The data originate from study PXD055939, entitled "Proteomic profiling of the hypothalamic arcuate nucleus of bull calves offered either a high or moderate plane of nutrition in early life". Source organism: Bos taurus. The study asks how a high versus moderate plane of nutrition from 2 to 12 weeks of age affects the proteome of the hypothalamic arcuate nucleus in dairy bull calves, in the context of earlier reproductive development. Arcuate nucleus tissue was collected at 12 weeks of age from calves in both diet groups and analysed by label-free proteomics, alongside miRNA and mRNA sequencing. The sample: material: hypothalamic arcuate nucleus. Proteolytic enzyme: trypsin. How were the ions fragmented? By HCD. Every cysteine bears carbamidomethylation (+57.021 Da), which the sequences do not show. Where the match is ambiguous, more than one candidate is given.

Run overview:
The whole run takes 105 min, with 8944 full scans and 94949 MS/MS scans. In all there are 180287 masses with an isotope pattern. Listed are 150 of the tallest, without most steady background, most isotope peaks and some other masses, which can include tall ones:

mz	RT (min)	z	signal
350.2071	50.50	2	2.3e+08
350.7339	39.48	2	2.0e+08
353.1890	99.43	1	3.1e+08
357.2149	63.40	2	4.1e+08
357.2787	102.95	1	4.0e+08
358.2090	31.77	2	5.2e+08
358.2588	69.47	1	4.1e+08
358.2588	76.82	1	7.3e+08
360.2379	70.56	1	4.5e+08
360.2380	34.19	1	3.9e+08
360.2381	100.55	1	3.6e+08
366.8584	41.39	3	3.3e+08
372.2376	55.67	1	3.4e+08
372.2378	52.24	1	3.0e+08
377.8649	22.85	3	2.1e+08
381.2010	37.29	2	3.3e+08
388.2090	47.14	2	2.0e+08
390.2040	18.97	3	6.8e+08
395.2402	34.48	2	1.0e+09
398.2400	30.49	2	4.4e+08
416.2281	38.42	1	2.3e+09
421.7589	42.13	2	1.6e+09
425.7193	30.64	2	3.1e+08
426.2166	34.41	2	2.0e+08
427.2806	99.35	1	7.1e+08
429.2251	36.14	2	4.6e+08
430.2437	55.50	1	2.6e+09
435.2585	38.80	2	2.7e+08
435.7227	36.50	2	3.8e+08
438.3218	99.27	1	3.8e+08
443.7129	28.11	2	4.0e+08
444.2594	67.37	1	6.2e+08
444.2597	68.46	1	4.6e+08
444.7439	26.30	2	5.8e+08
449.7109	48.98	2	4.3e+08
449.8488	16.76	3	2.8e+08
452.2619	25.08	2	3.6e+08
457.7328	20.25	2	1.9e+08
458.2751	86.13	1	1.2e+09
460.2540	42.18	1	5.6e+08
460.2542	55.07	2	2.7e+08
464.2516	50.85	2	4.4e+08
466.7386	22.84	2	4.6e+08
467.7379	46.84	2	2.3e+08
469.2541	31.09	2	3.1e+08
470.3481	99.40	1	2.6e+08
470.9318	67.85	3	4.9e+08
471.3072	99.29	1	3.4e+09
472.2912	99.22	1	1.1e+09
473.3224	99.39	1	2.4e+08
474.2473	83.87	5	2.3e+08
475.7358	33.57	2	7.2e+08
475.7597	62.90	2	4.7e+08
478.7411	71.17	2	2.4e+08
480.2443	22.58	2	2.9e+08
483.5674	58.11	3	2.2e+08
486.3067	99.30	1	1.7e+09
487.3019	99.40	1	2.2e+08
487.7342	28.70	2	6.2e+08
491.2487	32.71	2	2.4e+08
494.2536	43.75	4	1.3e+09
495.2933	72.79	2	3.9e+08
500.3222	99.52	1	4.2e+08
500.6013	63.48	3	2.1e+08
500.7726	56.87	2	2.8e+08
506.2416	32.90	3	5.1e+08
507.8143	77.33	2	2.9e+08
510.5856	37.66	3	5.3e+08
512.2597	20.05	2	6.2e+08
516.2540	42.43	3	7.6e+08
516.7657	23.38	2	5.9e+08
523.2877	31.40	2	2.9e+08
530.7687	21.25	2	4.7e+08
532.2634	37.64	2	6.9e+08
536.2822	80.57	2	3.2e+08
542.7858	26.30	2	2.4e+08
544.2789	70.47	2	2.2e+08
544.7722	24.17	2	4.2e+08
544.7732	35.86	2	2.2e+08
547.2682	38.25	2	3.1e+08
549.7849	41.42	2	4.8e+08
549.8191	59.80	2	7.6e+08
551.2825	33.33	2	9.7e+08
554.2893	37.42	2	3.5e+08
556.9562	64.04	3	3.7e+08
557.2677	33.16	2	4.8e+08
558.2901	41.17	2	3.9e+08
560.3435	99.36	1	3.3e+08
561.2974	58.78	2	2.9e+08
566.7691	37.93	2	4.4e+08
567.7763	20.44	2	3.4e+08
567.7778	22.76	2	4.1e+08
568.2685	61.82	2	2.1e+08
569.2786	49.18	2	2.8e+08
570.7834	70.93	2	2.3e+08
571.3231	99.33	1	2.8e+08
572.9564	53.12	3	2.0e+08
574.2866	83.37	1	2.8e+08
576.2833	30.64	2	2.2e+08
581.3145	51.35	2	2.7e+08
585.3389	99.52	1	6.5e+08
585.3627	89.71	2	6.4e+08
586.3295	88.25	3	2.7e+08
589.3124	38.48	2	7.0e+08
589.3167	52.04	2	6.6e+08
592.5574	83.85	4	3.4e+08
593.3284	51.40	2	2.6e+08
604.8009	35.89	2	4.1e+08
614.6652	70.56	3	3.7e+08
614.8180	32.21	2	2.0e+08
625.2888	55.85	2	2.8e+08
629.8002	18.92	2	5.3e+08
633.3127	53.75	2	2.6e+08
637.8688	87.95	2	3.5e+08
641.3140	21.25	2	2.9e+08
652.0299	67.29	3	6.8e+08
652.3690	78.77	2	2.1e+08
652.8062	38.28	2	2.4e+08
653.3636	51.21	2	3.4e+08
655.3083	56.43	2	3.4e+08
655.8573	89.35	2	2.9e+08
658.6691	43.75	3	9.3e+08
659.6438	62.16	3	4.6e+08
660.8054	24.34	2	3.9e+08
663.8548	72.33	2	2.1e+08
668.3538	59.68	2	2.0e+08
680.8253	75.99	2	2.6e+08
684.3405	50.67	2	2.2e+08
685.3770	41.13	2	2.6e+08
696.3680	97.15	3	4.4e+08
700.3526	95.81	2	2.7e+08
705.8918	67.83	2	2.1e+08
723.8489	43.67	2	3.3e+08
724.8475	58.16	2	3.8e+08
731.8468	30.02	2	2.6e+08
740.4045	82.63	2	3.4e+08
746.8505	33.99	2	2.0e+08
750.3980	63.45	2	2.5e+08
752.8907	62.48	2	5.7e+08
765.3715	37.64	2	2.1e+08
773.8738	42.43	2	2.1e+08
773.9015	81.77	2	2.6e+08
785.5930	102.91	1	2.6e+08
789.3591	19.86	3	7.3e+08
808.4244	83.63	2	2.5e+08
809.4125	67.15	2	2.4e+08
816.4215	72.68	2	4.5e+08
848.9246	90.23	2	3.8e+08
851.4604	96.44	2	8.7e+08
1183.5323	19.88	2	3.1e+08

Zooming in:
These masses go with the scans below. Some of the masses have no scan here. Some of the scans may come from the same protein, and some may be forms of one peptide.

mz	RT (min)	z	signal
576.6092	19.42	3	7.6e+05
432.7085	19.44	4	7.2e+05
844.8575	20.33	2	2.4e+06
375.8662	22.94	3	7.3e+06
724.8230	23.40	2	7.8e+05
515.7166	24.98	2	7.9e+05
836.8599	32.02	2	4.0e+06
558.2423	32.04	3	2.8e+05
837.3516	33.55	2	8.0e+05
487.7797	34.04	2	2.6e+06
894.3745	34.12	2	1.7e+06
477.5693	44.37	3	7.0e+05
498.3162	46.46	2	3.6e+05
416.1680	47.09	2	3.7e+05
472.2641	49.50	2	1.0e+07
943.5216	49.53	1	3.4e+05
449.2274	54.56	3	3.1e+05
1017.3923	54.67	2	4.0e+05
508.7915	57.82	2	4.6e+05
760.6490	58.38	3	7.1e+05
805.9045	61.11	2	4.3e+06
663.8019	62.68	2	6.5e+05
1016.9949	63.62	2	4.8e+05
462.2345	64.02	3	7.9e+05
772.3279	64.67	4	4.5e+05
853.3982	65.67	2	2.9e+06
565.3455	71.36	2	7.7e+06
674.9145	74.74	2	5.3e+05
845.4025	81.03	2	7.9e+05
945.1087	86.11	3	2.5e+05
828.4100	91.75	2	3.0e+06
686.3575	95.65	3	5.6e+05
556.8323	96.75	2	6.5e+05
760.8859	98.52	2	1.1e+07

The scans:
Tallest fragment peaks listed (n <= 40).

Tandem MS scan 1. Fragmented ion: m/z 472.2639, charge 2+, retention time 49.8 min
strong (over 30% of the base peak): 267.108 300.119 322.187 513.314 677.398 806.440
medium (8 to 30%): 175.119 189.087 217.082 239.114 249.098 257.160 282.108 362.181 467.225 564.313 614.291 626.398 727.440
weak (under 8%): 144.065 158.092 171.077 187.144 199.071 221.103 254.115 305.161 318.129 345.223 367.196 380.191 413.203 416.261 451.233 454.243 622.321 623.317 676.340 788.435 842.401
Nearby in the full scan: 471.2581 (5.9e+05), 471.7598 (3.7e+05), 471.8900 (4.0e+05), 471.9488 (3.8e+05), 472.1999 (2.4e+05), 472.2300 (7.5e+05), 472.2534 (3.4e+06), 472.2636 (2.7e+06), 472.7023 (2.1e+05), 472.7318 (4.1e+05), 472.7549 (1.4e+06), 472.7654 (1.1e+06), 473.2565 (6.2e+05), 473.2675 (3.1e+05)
Possible peptides:
* DTTLPALGR - 99%
Interpreted peaks: y1-NH3 at 158.092, y1 at 175.119, a2 at 189.087, b2-H2O at 199.071, b2 at 217.082, y5++ at 257.160, b3-H2O at 300.119, b3 at 318.129, y3 at 345.223, b4-H2O at 413.203, y4 at 416.261, y5 at 513.314, y6 at 626.398, y7 at 727.440
Looks chimeric with: HELIEFR/2 at m/z 472.25, with b2 at 267.108, y2 at 322.187, b3 at 380.191, y4 at 564.313, b5 at 622.321, y5 at 677.398, y6 at 806.440

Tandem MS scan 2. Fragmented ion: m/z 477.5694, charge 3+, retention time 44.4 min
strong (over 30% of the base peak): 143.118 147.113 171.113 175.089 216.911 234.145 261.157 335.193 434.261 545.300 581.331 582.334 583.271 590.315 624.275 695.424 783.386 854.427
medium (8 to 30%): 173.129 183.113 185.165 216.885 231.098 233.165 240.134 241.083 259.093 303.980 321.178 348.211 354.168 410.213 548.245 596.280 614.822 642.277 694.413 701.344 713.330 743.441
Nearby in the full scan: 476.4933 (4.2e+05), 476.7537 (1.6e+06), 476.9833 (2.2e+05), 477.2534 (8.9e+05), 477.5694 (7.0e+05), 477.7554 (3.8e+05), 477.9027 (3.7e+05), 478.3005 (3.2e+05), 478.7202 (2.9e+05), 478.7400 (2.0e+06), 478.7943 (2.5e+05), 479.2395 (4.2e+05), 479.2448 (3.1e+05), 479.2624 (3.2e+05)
Possible peptides:
* EIHDFAQLSENK - 90%
Interpreted peaks: y1 at 147.113, y2 at 261.157, y5 at 590.315, b5-H2O at 624.275, b5 at 642.277, y6-NH3 at 701.344, b6 at 713.330
Looks chimeric with: EELFVTSK/2 at m/z 476.75, with y2 at 234.145, b2 at 259.093, y3 at 335.193, y4 at 434.261, y5 at 581.331, y6 at 694.413

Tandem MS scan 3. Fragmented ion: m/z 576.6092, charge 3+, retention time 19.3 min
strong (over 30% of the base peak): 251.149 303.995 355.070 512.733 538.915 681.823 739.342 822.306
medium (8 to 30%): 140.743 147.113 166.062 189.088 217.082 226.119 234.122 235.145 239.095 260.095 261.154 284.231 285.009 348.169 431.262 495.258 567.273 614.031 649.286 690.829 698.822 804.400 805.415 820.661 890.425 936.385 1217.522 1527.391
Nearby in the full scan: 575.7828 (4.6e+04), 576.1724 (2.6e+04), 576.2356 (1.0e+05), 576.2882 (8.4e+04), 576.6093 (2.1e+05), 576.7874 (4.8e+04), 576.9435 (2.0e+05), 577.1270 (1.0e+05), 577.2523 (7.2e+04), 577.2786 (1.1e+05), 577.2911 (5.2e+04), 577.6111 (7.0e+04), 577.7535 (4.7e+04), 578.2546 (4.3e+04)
Possible peptides:
* IHDVTGRDCQDVANK - 90%
Interpreted peaks: y1 at 147.113, b2 at 251.149, y2 at 261.154, b3-H2O at 348.169, y4 at 431.262, y14+++ at 538.915, b11++ at 649.286, y12++ at 681.823, b12++ at 698.822, y13++ at 739.342

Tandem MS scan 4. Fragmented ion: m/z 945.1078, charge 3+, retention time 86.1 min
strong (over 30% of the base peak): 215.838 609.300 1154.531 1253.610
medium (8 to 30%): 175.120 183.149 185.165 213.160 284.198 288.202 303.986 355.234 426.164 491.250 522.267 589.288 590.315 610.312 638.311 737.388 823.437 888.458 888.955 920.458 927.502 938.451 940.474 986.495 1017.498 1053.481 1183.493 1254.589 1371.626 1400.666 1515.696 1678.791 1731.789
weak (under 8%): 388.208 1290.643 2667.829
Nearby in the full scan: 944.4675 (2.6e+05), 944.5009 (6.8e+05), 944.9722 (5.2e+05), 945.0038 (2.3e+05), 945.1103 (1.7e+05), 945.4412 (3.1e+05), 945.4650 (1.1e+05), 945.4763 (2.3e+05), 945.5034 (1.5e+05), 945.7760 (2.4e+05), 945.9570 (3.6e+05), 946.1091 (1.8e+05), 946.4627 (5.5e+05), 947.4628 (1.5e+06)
Possible peptides: no peptide assigned

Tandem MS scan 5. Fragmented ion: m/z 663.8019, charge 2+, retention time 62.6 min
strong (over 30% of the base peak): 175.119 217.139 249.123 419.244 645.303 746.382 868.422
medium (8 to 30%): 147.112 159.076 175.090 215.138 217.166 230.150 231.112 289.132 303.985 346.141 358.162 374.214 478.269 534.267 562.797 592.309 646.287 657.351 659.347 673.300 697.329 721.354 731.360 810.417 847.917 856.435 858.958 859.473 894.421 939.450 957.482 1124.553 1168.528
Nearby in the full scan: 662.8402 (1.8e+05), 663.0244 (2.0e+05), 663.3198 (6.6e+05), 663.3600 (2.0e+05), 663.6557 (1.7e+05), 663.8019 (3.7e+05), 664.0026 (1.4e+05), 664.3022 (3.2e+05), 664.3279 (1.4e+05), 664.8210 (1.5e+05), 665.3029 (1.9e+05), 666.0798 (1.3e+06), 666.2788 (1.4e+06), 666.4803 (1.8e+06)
Possible peptides:
* SADNAFENPFSK - 99%
Interpreted peaks: y1 at 147.112, b2 at 159.076, y4 at 478.269, y5 at 592.309, y6 at 721.354, y7 at 868.422, y8 at 939.450, y10 at 1168.528

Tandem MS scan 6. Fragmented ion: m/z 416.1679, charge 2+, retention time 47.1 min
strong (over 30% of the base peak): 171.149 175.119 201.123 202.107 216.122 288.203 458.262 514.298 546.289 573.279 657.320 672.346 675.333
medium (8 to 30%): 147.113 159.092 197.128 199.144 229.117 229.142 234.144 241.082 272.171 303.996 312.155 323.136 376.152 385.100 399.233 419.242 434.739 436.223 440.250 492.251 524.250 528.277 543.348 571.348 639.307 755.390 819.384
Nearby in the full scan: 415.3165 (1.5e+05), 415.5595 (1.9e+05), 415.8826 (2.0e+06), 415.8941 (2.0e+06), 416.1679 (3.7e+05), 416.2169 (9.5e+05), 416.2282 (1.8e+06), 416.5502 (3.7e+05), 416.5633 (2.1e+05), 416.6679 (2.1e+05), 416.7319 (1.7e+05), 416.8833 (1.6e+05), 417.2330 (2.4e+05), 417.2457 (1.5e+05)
Possible peptides: no peptide assigned

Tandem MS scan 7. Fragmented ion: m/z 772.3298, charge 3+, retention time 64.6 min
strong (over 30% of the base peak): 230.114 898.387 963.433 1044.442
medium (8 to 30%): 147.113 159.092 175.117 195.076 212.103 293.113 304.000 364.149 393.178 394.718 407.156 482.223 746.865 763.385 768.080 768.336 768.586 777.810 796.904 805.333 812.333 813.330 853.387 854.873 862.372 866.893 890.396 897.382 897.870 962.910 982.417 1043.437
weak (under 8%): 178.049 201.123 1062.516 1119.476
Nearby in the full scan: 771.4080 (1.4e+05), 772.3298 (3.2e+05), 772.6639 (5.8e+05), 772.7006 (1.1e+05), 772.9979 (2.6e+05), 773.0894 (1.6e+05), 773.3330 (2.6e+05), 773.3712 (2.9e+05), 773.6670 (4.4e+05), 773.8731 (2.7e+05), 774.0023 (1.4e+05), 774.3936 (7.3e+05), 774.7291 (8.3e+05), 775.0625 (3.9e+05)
Possible peptides: no reliable match

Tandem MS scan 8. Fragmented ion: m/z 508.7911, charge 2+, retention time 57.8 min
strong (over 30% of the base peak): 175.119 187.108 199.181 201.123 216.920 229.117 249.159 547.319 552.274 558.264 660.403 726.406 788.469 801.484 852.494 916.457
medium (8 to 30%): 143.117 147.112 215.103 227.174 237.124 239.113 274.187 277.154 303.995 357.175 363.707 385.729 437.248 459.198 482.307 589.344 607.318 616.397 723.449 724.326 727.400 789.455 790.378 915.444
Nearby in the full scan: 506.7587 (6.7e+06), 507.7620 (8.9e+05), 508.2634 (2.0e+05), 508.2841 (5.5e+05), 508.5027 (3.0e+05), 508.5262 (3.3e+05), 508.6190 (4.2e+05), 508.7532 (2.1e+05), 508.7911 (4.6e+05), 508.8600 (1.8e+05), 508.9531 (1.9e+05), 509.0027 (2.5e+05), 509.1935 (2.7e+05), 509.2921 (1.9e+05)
Possible peptides:
* DLQLGTTLR - 99%
Interpreted peaks: y1 at 175.119, a2 at 201.123, b2 at 229.117, b3 at 357.175, y7-H2O++ at 385.729, y5 at 547.319, y6 at 660.403, y7 at 788.469

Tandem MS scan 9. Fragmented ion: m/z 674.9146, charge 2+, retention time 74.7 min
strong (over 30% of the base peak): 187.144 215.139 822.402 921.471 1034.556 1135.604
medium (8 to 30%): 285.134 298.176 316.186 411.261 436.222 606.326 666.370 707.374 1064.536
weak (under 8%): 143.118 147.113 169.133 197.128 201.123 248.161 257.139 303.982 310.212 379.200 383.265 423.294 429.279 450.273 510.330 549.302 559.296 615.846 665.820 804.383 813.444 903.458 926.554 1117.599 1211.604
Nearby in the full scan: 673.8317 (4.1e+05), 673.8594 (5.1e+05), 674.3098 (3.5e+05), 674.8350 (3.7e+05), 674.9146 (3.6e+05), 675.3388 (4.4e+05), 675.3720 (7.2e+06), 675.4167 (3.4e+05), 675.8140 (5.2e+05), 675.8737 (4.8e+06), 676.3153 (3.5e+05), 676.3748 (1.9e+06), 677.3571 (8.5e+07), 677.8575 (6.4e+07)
Possible peptides:
* LPVILSSAGPVAPK - 90%
Interpreted peaks: y1 at 147.113, y3-NH3 at 298.176, b3 at 310.212, b4 at 423.294, y9 at 813.444
Looks chimeric with: TLTIVDTGIGMTK/2 at m/z 675.37, with b2 at 215.139, y2 at 248.161, b3 at 316.186, y3 at 379.200, y4 at 436.222, y6 at 606.326, y7 at 707.374, y8 at 822.402, y9 at 921.471, y10 at 1034.556, y11 at 1135.604

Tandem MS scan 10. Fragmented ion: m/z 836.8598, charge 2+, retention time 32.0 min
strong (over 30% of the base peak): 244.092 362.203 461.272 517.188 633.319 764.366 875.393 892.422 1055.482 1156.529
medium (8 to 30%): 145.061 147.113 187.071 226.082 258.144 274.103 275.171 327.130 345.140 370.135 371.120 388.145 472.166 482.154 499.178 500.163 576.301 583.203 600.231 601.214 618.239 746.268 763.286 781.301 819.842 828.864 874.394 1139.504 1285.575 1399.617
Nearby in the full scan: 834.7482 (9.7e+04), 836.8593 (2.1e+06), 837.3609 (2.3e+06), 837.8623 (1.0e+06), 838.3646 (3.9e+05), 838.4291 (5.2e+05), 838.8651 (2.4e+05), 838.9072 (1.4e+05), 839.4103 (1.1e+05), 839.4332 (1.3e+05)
Possible peptides:
* SGENETYQMGDVSQK - 99%
Interpreted peaks: b2 at 145.061, y1 at 147.113, internal-GE at 187.071, internal-EN-H2O at 226.082, internal-EN at 244.092, y2-NH3 at 258.144, b3 at 274.103, y2 at 275.171, internal-NET-H2O at 327.130, internal-NET at 345.140, y3 at 362.203, b4-H2O at 370.135, b4-NH3 at 371.120, b4 at 388.145, y4 at 461.272, b5-H2O at 499.178, b5-NH3 at 500.163, b5 at 517.188, y5 at 576.301, b6-H2O at 600.231, b6-NH3 at 601.214, b6 at 618.239, y6 at 633.319, b7-H2O at 763.286, y7 at 764.366, b7 at 781.301, y8-NH3 at 875.393, y8 at 892.422, y9 at 1055.482, y10-NH3 at 1139.504, y10 at 1156.529, y11 at 1285.575, y12 at 1399.617

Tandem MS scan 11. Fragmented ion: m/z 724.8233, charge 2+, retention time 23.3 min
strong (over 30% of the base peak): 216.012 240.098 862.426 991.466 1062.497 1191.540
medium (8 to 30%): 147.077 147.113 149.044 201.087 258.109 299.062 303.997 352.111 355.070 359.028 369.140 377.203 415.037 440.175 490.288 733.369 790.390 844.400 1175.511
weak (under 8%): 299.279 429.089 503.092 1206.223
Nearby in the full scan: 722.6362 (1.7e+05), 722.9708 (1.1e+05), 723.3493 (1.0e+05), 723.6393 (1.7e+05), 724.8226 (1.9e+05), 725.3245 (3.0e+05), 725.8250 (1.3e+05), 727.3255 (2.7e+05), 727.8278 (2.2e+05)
Possible peptides:
* EQEAEENEITEK - 99%
Interpreted peaks: y1 at 147.113, internal-EA at 201.087, b2-H2O at 240.098, b2 at 258.109, b3-H2O at 369.140, y3 at 377.203, b4-H2O at 440.175, y4 at 490.288, y6 at 733.369, y7-H2O at 844.400, y8 at 991.466, y9 at 1062.497, y10 at 1191.540

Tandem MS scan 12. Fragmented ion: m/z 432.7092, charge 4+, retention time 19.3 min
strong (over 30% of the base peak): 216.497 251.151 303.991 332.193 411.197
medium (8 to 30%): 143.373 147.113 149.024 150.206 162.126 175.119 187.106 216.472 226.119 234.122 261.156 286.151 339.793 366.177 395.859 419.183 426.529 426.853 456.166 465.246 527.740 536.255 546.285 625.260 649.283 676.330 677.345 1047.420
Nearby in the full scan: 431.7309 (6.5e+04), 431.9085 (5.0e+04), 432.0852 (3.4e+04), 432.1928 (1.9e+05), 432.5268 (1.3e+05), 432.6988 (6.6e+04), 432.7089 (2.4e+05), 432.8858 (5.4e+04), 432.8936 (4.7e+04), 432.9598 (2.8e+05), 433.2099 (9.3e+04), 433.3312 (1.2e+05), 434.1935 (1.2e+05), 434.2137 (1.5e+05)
The same neutral mass as scan 3, at another charge and at about the same time. Shared peaks include that scan's b2, b11++, y1 and y2.
Possible peptides:
* IHDVTGRDCQDVANK - 99%
Interpreted peaks: y1 at 147.113, b2 at 251.151, y2 at 261.156, y3 at 332.193, b3 at 366.177, b4 at 465.246, b9++ at 527.740, y5 at 546.285, b11++ at 649.283

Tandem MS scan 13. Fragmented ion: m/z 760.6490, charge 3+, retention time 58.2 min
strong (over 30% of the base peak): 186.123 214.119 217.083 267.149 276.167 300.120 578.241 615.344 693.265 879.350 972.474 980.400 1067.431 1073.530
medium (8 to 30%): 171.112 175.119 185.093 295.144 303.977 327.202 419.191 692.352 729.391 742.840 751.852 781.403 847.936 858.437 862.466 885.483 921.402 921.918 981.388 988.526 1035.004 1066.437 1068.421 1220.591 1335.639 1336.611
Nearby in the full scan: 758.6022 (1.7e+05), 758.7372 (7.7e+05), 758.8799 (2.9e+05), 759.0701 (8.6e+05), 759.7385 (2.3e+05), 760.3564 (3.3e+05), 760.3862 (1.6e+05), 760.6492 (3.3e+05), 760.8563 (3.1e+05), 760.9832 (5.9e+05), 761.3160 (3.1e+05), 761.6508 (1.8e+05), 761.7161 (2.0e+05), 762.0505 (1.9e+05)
Possible peptides:
* FFTSHNGM(ox)QFSTWDSDNDK - 90%
Interpreted peaks: a2 at 267.149, b2 at 295.144, y5 at 578.241, y6 at 693.265, y7 at 879.350, y8 at 980.400, b9 at 1066.437, y9 at 1067.431
Looks chimeric with: SPDFTNENPLETR/2 at m/z 760.36, with y1 at 175.119, b2 at 185.093, y2 at 276.167, b3 at 300.120, y5 at 615.344, y6 at 729.391, y7 at 858.437, y8 at 972.474, y10 at 1220.591

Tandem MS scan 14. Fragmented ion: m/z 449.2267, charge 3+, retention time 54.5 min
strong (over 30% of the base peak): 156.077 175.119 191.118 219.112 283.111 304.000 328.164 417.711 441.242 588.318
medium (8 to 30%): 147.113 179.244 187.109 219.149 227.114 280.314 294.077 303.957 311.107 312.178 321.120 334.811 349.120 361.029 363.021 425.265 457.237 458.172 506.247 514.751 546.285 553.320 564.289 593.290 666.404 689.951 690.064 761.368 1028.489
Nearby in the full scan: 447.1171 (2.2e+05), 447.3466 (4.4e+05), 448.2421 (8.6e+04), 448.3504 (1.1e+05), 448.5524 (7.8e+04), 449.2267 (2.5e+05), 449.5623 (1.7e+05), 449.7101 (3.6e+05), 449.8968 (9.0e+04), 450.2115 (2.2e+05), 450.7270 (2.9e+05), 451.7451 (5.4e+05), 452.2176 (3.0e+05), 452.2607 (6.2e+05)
Possible peptides:
* AFVDSCLQLHR - 99%
Interpreted peaks: y1 at 175.119, a2 at 191.118, b2 at 219.112, y2 at 312.178, y3 at 425.265, y7++ at 457.237, y8++ at 514.751, y4 at 553.320, y9++ at 564.289, y5 at 666.404, y8 at 1028.489

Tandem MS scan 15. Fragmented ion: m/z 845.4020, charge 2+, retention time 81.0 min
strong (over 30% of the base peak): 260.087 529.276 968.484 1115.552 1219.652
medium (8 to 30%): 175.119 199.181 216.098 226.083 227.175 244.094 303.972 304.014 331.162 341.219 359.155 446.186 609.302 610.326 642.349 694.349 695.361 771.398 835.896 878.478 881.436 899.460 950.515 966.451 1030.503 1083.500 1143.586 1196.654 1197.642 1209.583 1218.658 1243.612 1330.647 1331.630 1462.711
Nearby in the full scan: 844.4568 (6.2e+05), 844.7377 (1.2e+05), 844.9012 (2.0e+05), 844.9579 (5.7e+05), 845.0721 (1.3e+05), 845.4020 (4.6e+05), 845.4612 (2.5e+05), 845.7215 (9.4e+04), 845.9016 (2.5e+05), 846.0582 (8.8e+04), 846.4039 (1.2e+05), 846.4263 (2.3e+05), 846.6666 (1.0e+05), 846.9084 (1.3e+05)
Possible peptides:
* GYYYLMQELPQER - 99%
Interpreted peaks: y1 at 175.119, y4 at 529.276, y6 at 771.398, y7 at 899.460, y8 at 1030.503, y9 at 1143.586
Looks chimeric with: IINEPTAAAIAYGLDR/2 at m/z 844.45, with b2 at 227.175, b3 at 341.219, y6 at 694.349, y8 at 878.478, y12 at 1218.658

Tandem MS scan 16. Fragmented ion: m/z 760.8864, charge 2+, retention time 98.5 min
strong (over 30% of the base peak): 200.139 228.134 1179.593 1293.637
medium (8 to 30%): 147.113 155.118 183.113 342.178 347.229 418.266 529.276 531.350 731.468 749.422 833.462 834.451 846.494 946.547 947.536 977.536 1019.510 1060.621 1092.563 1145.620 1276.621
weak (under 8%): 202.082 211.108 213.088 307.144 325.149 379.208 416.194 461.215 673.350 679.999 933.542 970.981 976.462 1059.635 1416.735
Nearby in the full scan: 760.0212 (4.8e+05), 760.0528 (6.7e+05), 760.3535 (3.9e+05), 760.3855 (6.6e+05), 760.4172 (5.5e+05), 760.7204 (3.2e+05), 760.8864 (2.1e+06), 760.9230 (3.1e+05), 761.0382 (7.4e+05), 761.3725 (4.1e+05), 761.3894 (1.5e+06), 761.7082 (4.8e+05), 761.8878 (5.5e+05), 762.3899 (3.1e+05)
Possible peptides:
* NLNSDMDSILASLK - 99%
Interpreted peaks: y1 at 147.113, a2 at 200.139, internal-NS at 202.082, b2-NH3 at 211.108, b2 at 228.134, b3-NH3 at 325.149, b3 at 342.178, y3 at 347.229, y4 at 418.266, y5 at 531.350, y7 at 731.468, y8 at 846.494, y9 at 977.536, y10 at 1092.563, y11 at 1179.593, y12-NH3 at 1276.621, y12 at 1293.637
Looks chimeric with: AAHVFFTDSCPDALFNELVK/3 at m/z 761.04, with b4 at 379.208, b6 at 673.350, y6 at 749.422, y8 at 933.542, y10 at 1145.620

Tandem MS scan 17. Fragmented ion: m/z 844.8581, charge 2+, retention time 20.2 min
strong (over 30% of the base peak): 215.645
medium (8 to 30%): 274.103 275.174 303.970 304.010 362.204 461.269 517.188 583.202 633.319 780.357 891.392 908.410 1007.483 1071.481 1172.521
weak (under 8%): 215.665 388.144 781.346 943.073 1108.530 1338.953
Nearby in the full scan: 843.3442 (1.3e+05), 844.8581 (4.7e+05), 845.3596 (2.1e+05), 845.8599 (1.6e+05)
Compared with scan 10, the neutral mass is about 16.00 Da heavier. Recurring here: scan 10's b3, b4, b5, y2, y3, y4 and y6. Moved by the same mass: scan 10's y7 to 780.357, y8 to 908.410, y9 to 1071.481, y10 to 1172.521.
Possible peptides:
* SGENETYQM(ox)GDVSQK - 99%
Interpreted peaks: b3 at 274.103, y2 at 275.174, y3 at 362.204, b4 at 388.144, y4 at 461.269, b5 at 517.188, y6 at 633.319, y7 at 780.357, y8-NH3 at 891.392, y8 at 908.410, y9-CH4SO at 1007.483, y9 at 1071.481, y10-CH4SO at 1108.530, y10 at 1172.521

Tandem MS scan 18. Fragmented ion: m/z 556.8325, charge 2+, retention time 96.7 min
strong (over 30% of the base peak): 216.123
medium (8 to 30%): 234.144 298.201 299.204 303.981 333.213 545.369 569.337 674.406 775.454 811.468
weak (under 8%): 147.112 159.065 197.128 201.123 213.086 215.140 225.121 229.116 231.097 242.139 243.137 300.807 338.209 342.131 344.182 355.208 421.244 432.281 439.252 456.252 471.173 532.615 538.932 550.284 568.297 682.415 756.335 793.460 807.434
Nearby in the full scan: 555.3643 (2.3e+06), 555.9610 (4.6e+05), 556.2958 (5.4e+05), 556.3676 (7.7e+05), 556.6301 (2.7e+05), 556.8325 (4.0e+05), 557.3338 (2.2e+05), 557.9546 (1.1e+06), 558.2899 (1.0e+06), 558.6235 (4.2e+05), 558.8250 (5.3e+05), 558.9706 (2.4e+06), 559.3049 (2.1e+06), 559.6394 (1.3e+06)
Possible peptides:
* (pyro)-QLITELVVSK - 99%
Interpreted peaks: y1 at 147.112, a2 at 197.128, b2 at 225.121, y2 at 234.144, y3 at 333.213, b3 at 338.209, internal-ITE at 344.182, b4-H2O at 421.244, y4 at 432.281, b4 at 439.252, y5 at 545.369, b5-H2O at 550.284, b5 at 568.297, y6 at 674.406, y7 at 775.454
Looks chimeric with: APDEETLVELLTHAK/3 at m/z 555.96, with y3 at 355.208, y4 at 456.252, y5 at 569.337, b7 at 756.335, y7 at 811.468

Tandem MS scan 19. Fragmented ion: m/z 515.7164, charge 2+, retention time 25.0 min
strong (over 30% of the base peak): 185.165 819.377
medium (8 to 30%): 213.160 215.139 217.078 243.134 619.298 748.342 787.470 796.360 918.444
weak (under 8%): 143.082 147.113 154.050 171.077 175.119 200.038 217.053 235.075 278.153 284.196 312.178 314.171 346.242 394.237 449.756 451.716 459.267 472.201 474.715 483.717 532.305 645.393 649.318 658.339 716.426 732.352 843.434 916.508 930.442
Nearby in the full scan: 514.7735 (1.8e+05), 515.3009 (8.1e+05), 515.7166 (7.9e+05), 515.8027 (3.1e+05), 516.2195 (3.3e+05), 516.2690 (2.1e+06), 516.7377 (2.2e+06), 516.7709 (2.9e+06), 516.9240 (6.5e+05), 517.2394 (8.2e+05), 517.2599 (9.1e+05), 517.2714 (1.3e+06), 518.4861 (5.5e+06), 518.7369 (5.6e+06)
Possible peptides:
* SM(ox)M(ox)EEIMK - 90%
Interpreted peaks: y1 at 147.113, b2-CH4SO at 171.077, b2 at 235.075, y2 at 278.153, y7++ at 472.201, precursor-CH4SO++ at 483.717, y5 at 649.318, y6 at 796.360
Looks chimeric with: LEAALGEAKK/2 at m/z 515.30, with b2 at 243.134, b3 at 314.171, y3 at 346.242, y5 at 532.305, y6 at 645.393, y7 at 716.426, y8 at 787.470, y9 at 916.508

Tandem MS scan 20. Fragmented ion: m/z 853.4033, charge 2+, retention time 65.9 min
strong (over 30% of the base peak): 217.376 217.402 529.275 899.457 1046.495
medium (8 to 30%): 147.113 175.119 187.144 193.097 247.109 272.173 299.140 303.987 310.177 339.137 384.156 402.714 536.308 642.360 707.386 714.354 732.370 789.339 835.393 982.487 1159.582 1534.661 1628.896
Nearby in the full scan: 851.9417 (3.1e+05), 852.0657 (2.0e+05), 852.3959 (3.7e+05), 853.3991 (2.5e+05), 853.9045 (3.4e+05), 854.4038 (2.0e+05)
Against scan 15, this peptide measures about 16.00 Da heavier. Shared peaks include that scan's y1, y4 and y7. Moved by the same mass: that scan's y8 to 1046.495, y9 to 1159.582.
Possible peptides:
* GYYYLM(ox)QELPQER - 90%
Interpreted peaks: y1 at 175.119, a2 at 193.097, b3 at 384.156, y4 at 529.275, y5 at 642.360, y7 at 899.457, y8 at 1046.495, y9 at 1159.582

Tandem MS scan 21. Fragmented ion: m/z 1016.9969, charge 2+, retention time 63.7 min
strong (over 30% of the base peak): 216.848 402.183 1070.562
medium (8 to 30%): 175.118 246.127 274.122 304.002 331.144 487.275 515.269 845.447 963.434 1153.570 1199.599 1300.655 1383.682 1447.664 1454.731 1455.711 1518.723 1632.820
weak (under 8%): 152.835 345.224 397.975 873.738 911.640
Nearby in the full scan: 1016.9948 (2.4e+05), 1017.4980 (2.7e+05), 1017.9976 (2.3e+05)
Possible peptides:
* CIGAIAM(ox)TEPGAGSDLQGIR - 99%
Interpreted peaks: y1 at 175.118, a2 at 246.127, b2 at 274.122, b3 at 331.144, y3 at 345.224, b4 at 402.183, b5 at 515.269, y8 at 845.447, b9 at 963.434, y11 at 1070.562, y12 at 1199.599, y13 at 1300.655, y14-CH4SO at 1383.682, y14 at 1447.664, y15-CH4SO at 1454.731, y15 at 1518.723

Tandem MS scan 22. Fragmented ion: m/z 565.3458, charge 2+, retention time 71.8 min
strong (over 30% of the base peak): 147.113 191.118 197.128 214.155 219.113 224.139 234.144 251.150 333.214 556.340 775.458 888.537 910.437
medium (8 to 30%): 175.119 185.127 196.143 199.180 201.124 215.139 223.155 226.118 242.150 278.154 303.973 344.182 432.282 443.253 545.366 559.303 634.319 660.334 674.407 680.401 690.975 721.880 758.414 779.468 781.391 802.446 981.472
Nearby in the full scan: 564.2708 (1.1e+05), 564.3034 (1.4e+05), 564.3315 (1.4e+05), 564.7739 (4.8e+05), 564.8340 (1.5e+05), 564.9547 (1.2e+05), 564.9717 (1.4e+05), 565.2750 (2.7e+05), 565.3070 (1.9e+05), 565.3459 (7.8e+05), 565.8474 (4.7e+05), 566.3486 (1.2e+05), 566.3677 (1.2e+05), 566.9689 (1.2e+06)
Against scan 18, the neutral mass is about 17.03 Da heavier. Shared peaks include that scan's y1, y2, y3, y4, y5, y6 and y7. Moved by the same mass: scan 18's b2 to 242.150.
Possible peptides:
* QLITELVVSK - 99%
Interpreted peaks: y1 at 147.113, internal-IT-H2O at 197.128, a2 at 214.155, internal-IT at 215.139, b2-H2O at 224.139, y2 at 234.144, b2 at 242.150, y3 at 333.214, internal-ITE at 344.182, y4 at 432.282, internal-TELV at 443.253, y5 at 545.366, precursor-H2O++ at 556.340, y6 at 674.407, b6-H2O at 680.401, y7 at 775.458, b7-H2O at 779.468, y8 at 888.537

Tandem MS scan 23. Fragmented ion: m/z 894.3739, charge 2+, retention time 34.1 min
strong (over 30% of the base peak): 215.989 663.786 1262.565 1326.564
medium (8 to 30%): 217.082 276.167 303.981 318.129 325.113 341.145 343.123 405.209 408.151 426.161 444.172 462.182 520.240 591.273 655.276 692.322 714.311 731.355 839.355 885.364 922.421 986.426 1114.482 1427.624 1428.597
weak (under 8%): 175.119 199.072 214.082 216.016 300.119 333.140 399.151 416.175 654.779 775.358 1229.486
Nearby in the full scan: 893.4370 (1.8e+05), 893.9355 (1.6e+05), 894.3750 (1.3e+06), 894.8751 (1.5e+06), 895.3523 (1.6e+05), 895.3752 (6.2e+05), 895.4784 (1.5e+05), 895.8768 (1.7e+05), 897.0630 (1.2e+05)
Possible peptides:
* GSSETPDQFM(ox)TADETR - 99%
Interpreted peaks: y1 at 175.119, internal-SE-H2O at 199.072, b3-H2O at 214.082, internal-SE at 217.082, y2 at 276.167, internal-SET-H2O at 300.119, internal-SET at 318.129, internal-PDQ at 341.145, b4-H2O at 343.123, y3 at 405.209, b5-H2O at 444.172, b5 at 462.182, y4 at 520.240, y5 at 591.273, y11-H2O++ at 654.779, y11-NH3++ at 655.276, y11++ at 663.786, y6 at 692.322, y12++ at 714.311, y7-CH4SO at 775.358, y7 at 839.355, precursor-H2O++ at 885.364, y8-CH4SO at 922.421, y8 at 986.426, y9 at 1114.482, y11-CH4SO at 1262.565, y11 at 1326.564, y12 at 1427.624

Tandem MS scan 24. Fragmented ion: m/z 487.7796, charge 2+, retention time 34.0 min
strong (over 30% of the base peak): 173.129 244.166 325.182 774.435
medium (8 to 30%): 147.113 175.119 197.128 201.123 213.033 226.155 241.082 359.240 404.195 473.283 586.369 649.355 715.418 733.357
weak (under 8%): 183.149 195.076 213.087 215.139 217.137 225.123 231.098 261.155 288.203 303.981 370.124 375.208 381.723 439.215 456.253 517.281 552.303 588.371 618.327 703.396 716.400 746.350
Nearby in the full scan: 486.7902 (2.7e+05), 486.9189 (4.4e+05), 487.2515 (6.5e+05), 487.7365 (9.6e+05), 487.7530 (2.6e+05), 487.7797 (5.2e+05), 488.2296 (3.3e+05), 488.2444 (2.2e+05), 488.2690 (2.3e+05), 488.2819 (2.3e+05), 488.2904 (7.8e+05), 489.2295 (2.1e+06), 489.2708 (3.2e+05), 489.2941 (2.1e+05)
Possible peptides:
* TVADLQTVK - 98%
Interpreted peaks: y1 at 147.113, a2 at 173.129, b2 at 201.123, a3 at 244.166, y5 at 588.371, y6 at 703.396, y7 at 774.435

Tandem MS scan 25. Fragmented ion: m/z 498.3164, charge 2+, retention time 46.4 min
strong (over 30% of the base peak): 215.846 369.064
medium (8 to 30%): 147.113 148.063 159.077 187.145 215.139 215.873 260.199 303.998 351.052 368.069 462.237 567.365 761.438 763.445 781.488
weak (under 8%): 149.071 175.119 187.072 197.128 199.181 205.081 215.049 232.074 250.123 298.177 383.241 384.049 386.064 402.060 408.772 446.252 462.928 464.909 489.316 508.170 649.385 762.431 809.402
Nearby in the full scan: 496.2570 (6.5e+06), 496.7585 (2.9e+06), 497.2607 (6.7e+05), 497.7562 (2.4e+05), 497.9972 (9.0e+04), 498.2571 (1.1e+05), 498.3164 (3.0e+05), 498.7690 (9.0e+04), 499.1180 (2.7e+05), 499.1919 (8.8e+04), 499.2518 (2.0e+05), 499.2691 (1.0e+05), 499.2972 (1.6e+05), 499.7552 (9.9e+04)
Possible peptides:
* LTTLLAHKV - 90%
Interpreted peaks: a2 at 187.145, b2-H2O at 197.128, b2 at 215.139, b3-H2O at 298.177, y3 at 383.241, precursor-H2O++ at 489.316, y5 at 567.365, y7 at 781.488

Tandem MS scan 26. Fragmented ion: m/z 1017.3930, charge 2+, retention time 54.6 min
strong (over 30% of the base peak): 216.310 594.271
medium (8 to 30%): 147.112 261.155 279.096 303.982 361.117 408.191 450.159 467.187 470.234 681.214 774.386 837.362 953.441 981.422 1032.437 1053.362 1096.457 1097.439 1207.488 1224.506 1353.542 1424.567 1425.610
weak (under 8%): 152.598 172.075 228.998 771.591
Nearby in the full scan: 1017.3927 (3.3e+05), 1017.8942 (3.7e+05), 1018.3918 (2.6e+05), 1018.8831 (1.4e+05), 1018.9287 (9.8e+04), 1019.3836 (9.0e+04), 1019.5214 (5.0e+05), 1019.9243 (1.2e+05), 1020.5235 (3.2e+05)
Possible peptides:
* YDGNCAEQDGSGWWM(ox)NK - 99%
Interpreted peaks: y1 at 147.112, y2 at 261.155, b2 at 279.096, internal-CAE at 361.117, y3 at 408.191, b4 at 450.159, y4 at 594.271, y6 at 837.362, y8 at 981.422, b9 at 1053.362, y9 at 1096.457, y10-NH3 at 1207.488, y10 at 1224.506, y11 at 1353.542, y12 at 1424.567

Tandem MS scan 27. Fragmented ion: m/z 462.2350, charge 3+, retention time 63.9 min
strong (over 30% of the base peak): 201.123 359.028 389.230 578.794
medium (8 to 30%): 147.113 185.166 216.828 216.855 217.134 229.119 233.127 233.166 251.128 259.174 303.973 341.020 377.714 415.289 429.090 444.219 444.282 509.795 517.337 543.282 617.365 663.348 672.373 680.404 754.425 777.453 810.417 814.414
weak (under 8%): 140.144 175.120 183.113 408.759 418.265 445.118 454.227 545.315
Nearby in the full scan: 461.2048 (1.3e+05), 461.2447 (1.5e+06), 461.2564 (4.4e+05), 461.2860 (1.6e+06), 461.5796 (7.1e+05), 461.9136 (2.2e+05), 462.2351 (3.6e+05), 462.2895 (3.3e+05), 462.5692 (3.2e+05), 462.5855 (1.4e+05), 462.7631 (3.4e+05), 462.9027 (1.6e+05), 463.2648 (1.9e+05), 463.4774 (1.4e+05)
Possible peptides: none found

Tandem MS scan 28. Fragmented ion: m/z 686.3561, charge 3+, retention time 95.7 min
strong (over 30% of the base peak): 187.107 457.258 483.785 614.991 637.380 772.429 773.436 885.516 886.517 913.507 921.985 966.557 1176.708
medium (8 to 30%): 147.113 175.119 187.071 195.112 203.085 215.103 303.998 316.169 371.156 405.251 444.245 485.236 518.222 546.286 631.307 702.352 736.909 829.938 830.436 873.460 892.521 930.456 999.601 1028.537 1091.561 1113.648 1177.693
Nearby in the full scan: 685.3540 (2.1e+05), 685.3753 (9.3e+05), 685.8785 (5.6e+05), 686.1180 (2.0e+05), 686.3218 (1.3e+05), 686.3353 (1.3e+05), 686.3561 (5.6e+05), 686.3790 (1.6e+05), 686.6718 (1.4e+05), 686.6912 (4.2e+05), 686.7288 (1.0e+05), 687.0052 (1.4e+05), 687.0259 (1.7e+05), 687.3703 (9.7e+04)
Possible peptides:
* DVPSDAFIALDPLGDREVK - 90%
Interpreted peaks: y1 at 147.113, a2 at 187.107, b2 at 215.103, internal-PSDA at 371.156, y8++ at 457.258, internal-PSDAF at 518.222, y17+++ at 614.991, internal-PSDAFI at 631.307, y13++ at 736.909, y14++ at 772.429, y15++ at 829.938, y15++ isotope at 830.436, y16++ at 873.460, y8 at 913.507, y17++ at 921.985, y9 at 1028.537

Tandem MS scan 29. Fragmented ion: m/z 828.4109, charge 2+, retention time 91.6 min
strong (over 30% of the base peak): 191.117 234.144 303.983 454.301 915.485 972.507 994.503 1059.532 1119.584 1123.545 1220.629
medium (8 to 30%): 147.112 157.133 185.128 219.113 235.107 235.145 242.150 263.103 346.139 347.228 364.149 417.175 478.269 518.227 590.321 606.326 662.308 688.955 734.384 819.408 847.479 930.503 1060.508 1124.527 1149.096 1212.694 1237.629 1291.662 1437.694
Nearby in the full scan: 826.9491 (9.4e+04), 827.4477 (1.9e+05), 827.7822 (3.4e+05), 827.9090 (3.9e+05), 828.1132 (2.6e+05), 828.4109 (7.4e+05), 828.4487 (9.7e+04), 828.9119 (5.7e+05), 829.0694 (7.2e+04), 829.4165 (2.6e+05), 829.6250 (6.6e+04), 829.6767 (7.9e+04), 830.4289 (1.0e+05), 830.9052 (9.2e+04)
Possible peptides:
* FAGGSLEM(ox)LQQMISK - 99%
Interpreted peaks: y1 at 147.112, a2 at 191.117, b2 at 219.113, y2 at 234.144, y3 at 347.228, y4 at 478.269, internal-EM(ox)LQ at 518.227, y5 at 606.326, b7 at 662.308, y6 at 734.384, precursor-H2O++ at 819.408, y8-CH4SO at 930.503, y8 at 994.503, y9 at 1123.545, y13 at 1437.694
Looks chimeric with: DFTATFGPLDSLNTR/2 at m/z 827.91, with b2 at 263.103, b3 at 364.149, y5 at 590.321, y8 at 915.485, y9 at 972.507, y11 at 1220.629, y12 at 1291.662

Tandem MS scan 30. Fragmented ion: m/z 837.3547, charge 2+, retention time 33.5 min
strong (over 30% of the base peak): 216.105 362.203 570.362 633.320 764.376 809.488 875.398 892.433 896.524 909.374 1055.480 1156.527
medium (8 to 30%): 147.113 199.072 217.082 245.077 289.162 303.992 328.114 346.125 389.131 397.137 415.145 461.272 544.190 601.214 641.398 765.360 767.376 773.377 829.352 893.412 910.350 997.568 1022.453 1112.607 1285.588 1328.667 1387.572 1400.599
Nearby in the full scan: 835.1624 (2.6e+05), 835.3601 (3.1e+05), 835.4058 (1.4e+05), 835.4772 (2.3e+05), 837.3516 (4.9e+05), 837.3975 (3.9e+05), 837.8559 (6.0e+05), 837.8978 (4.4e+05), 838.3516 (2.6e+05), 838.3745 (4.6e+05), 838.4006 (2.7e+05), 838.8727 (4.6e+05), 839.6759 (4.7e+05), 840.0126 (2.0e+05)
Compared with scan 10, this peptide measures about 0.99 Da heavier. Shared peaks include scan 10's y1, y3, y4, y6, y9, y10 and y11. Moved by the same mass: that scan's b4 to 389.131, y12 to 1400.599.
Possible peptides:
* SGEN(deam)ETYQMGDVSQK - 98%
Interpreted peaks: y1 at 147.113, internal-N(deam)ET-H2O at 328.114, internal-N(deam)ET at 346.125, y3 at 362.203, b4 at 389.131, y4 at 461.272, b6-H2O at 601.214, y6 at 633.320, y8-NH3 at 875.398, b8 at 910.350, y9 at 1055.480, y10 at 1156.527, y11 at 1285.588, y12 at 1400.599

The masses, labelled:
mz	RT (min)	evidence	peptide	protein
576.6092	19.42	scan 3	IHDVTGRDCQDVANK	FGG
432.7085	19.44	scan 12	IHDVTGRDCQDVANK	FGG
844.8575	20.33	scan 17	SGENETYQM(ox)GDVSQK	SSBP1
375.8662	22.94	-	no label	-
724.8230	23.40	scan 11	EQEAEENEITEK	USP8
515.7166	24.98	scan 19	SM(ox)M(ox)EEIMK	FGG
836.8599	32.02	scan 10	SGENETYQMGDVSQK	SSBP1
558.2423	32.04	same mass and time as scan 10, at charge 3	SGENETYQMGDVSQK	SSBP1
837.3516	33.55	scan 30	SGEN(deam)ETYQMGDVSQK	SSBP1
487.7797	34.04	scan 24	TVADLQTVK	ACADL
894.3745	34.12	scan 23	GSSETPDQFM(ox)TADETR	CD44
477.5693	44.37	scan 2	EIHDFAQLSENK	PALD1
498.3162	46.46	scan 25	LTTLLAHKV	WDR91
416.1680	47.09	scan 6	no label	-
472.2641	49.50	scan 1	DTTLPALGR	HADHA
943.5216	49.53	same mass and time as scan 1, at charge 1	DTTLPALGR	HADHA
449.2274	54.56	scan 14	AFVDSCLQLHR	ACADL
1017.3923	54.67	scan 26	YDGNCAEQDGSGWWM(ox)NK	FGG
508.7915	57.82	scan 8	DLQLGTTLR	USP8
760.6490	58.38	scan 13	FFTSHNGM(ox)QFSTWDSDNDK	FGG
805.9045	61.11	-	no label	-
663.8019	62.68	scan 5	SADNAFENPFSK	DAB2
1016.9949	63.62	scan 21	CIGAIAM(ox)TEPGAGSDLQGIR	ACADL
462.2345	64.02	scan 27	no label	-
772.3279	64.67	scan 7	no label	-
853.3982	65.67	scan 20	GYYYLM(ox)QELPQER	ACADL
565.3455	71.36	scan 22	QLITELVVSK	SYN2
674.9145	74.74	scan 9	LPVILSSAGPVAPK	PALD1
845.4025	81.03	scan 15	GYYYLMQELPQER	ACADL
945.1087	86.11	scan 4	no label	-
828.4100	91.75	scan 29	FAGGSLEM(ox)LQQMISK	HADHA
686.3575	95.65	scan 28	DVPSDAFIALDPLGDREVK	DAB2
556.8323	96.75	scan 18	(pyro)-QLITELVVSK	SYN2
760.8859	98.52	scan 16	NLNSDMDSILASLK	HADHA

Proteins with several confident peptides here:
- Scans 1, 16 and 29: 3 peptides of Trifunctional enzyme subunit alpha, mitochondrial (HADHA, Q3SZ00). These scans cover residues 391-399, 611-625 and 647-660 of its 763 residues.
- Scans 2 and 9: 2 peptides of Paladin (PALD1, A0A3Q1N7G2). These scans cover residues 211-222 and 459-472 of its 861 residues.
- Scans 3, 12, 13, 19 and 26: 4 peptides of Fibrinogen gamma chain (FGG, F1MGU7). These scans cover residues 112-119, 169-183 and 327-362 of its 443 residues.
- Scans 5 and 28: 2 peptides of DAB adaptor protein 2 (DAB2, F1N371). These scans cover residues 629-647 and 727-738 of its 768 residues.
- Scans 8 and 11: 2 peptides of Ubiquitin carboxyl-terminal hydrolase 8 (USP8, Q0IIM6). These scans cover residues 267-275 and 505-516 of its 1085 residues.
- Scans 14, 15, 20, 21 and 24: 4 peptides of Long-chain specific acyl-CoA dehydrogenase, mitochondrial (ACADL, A0AAA9U0U6). These scans cover residues 169-188, 283-295, 326-334 and 349-359 of its 433 residues.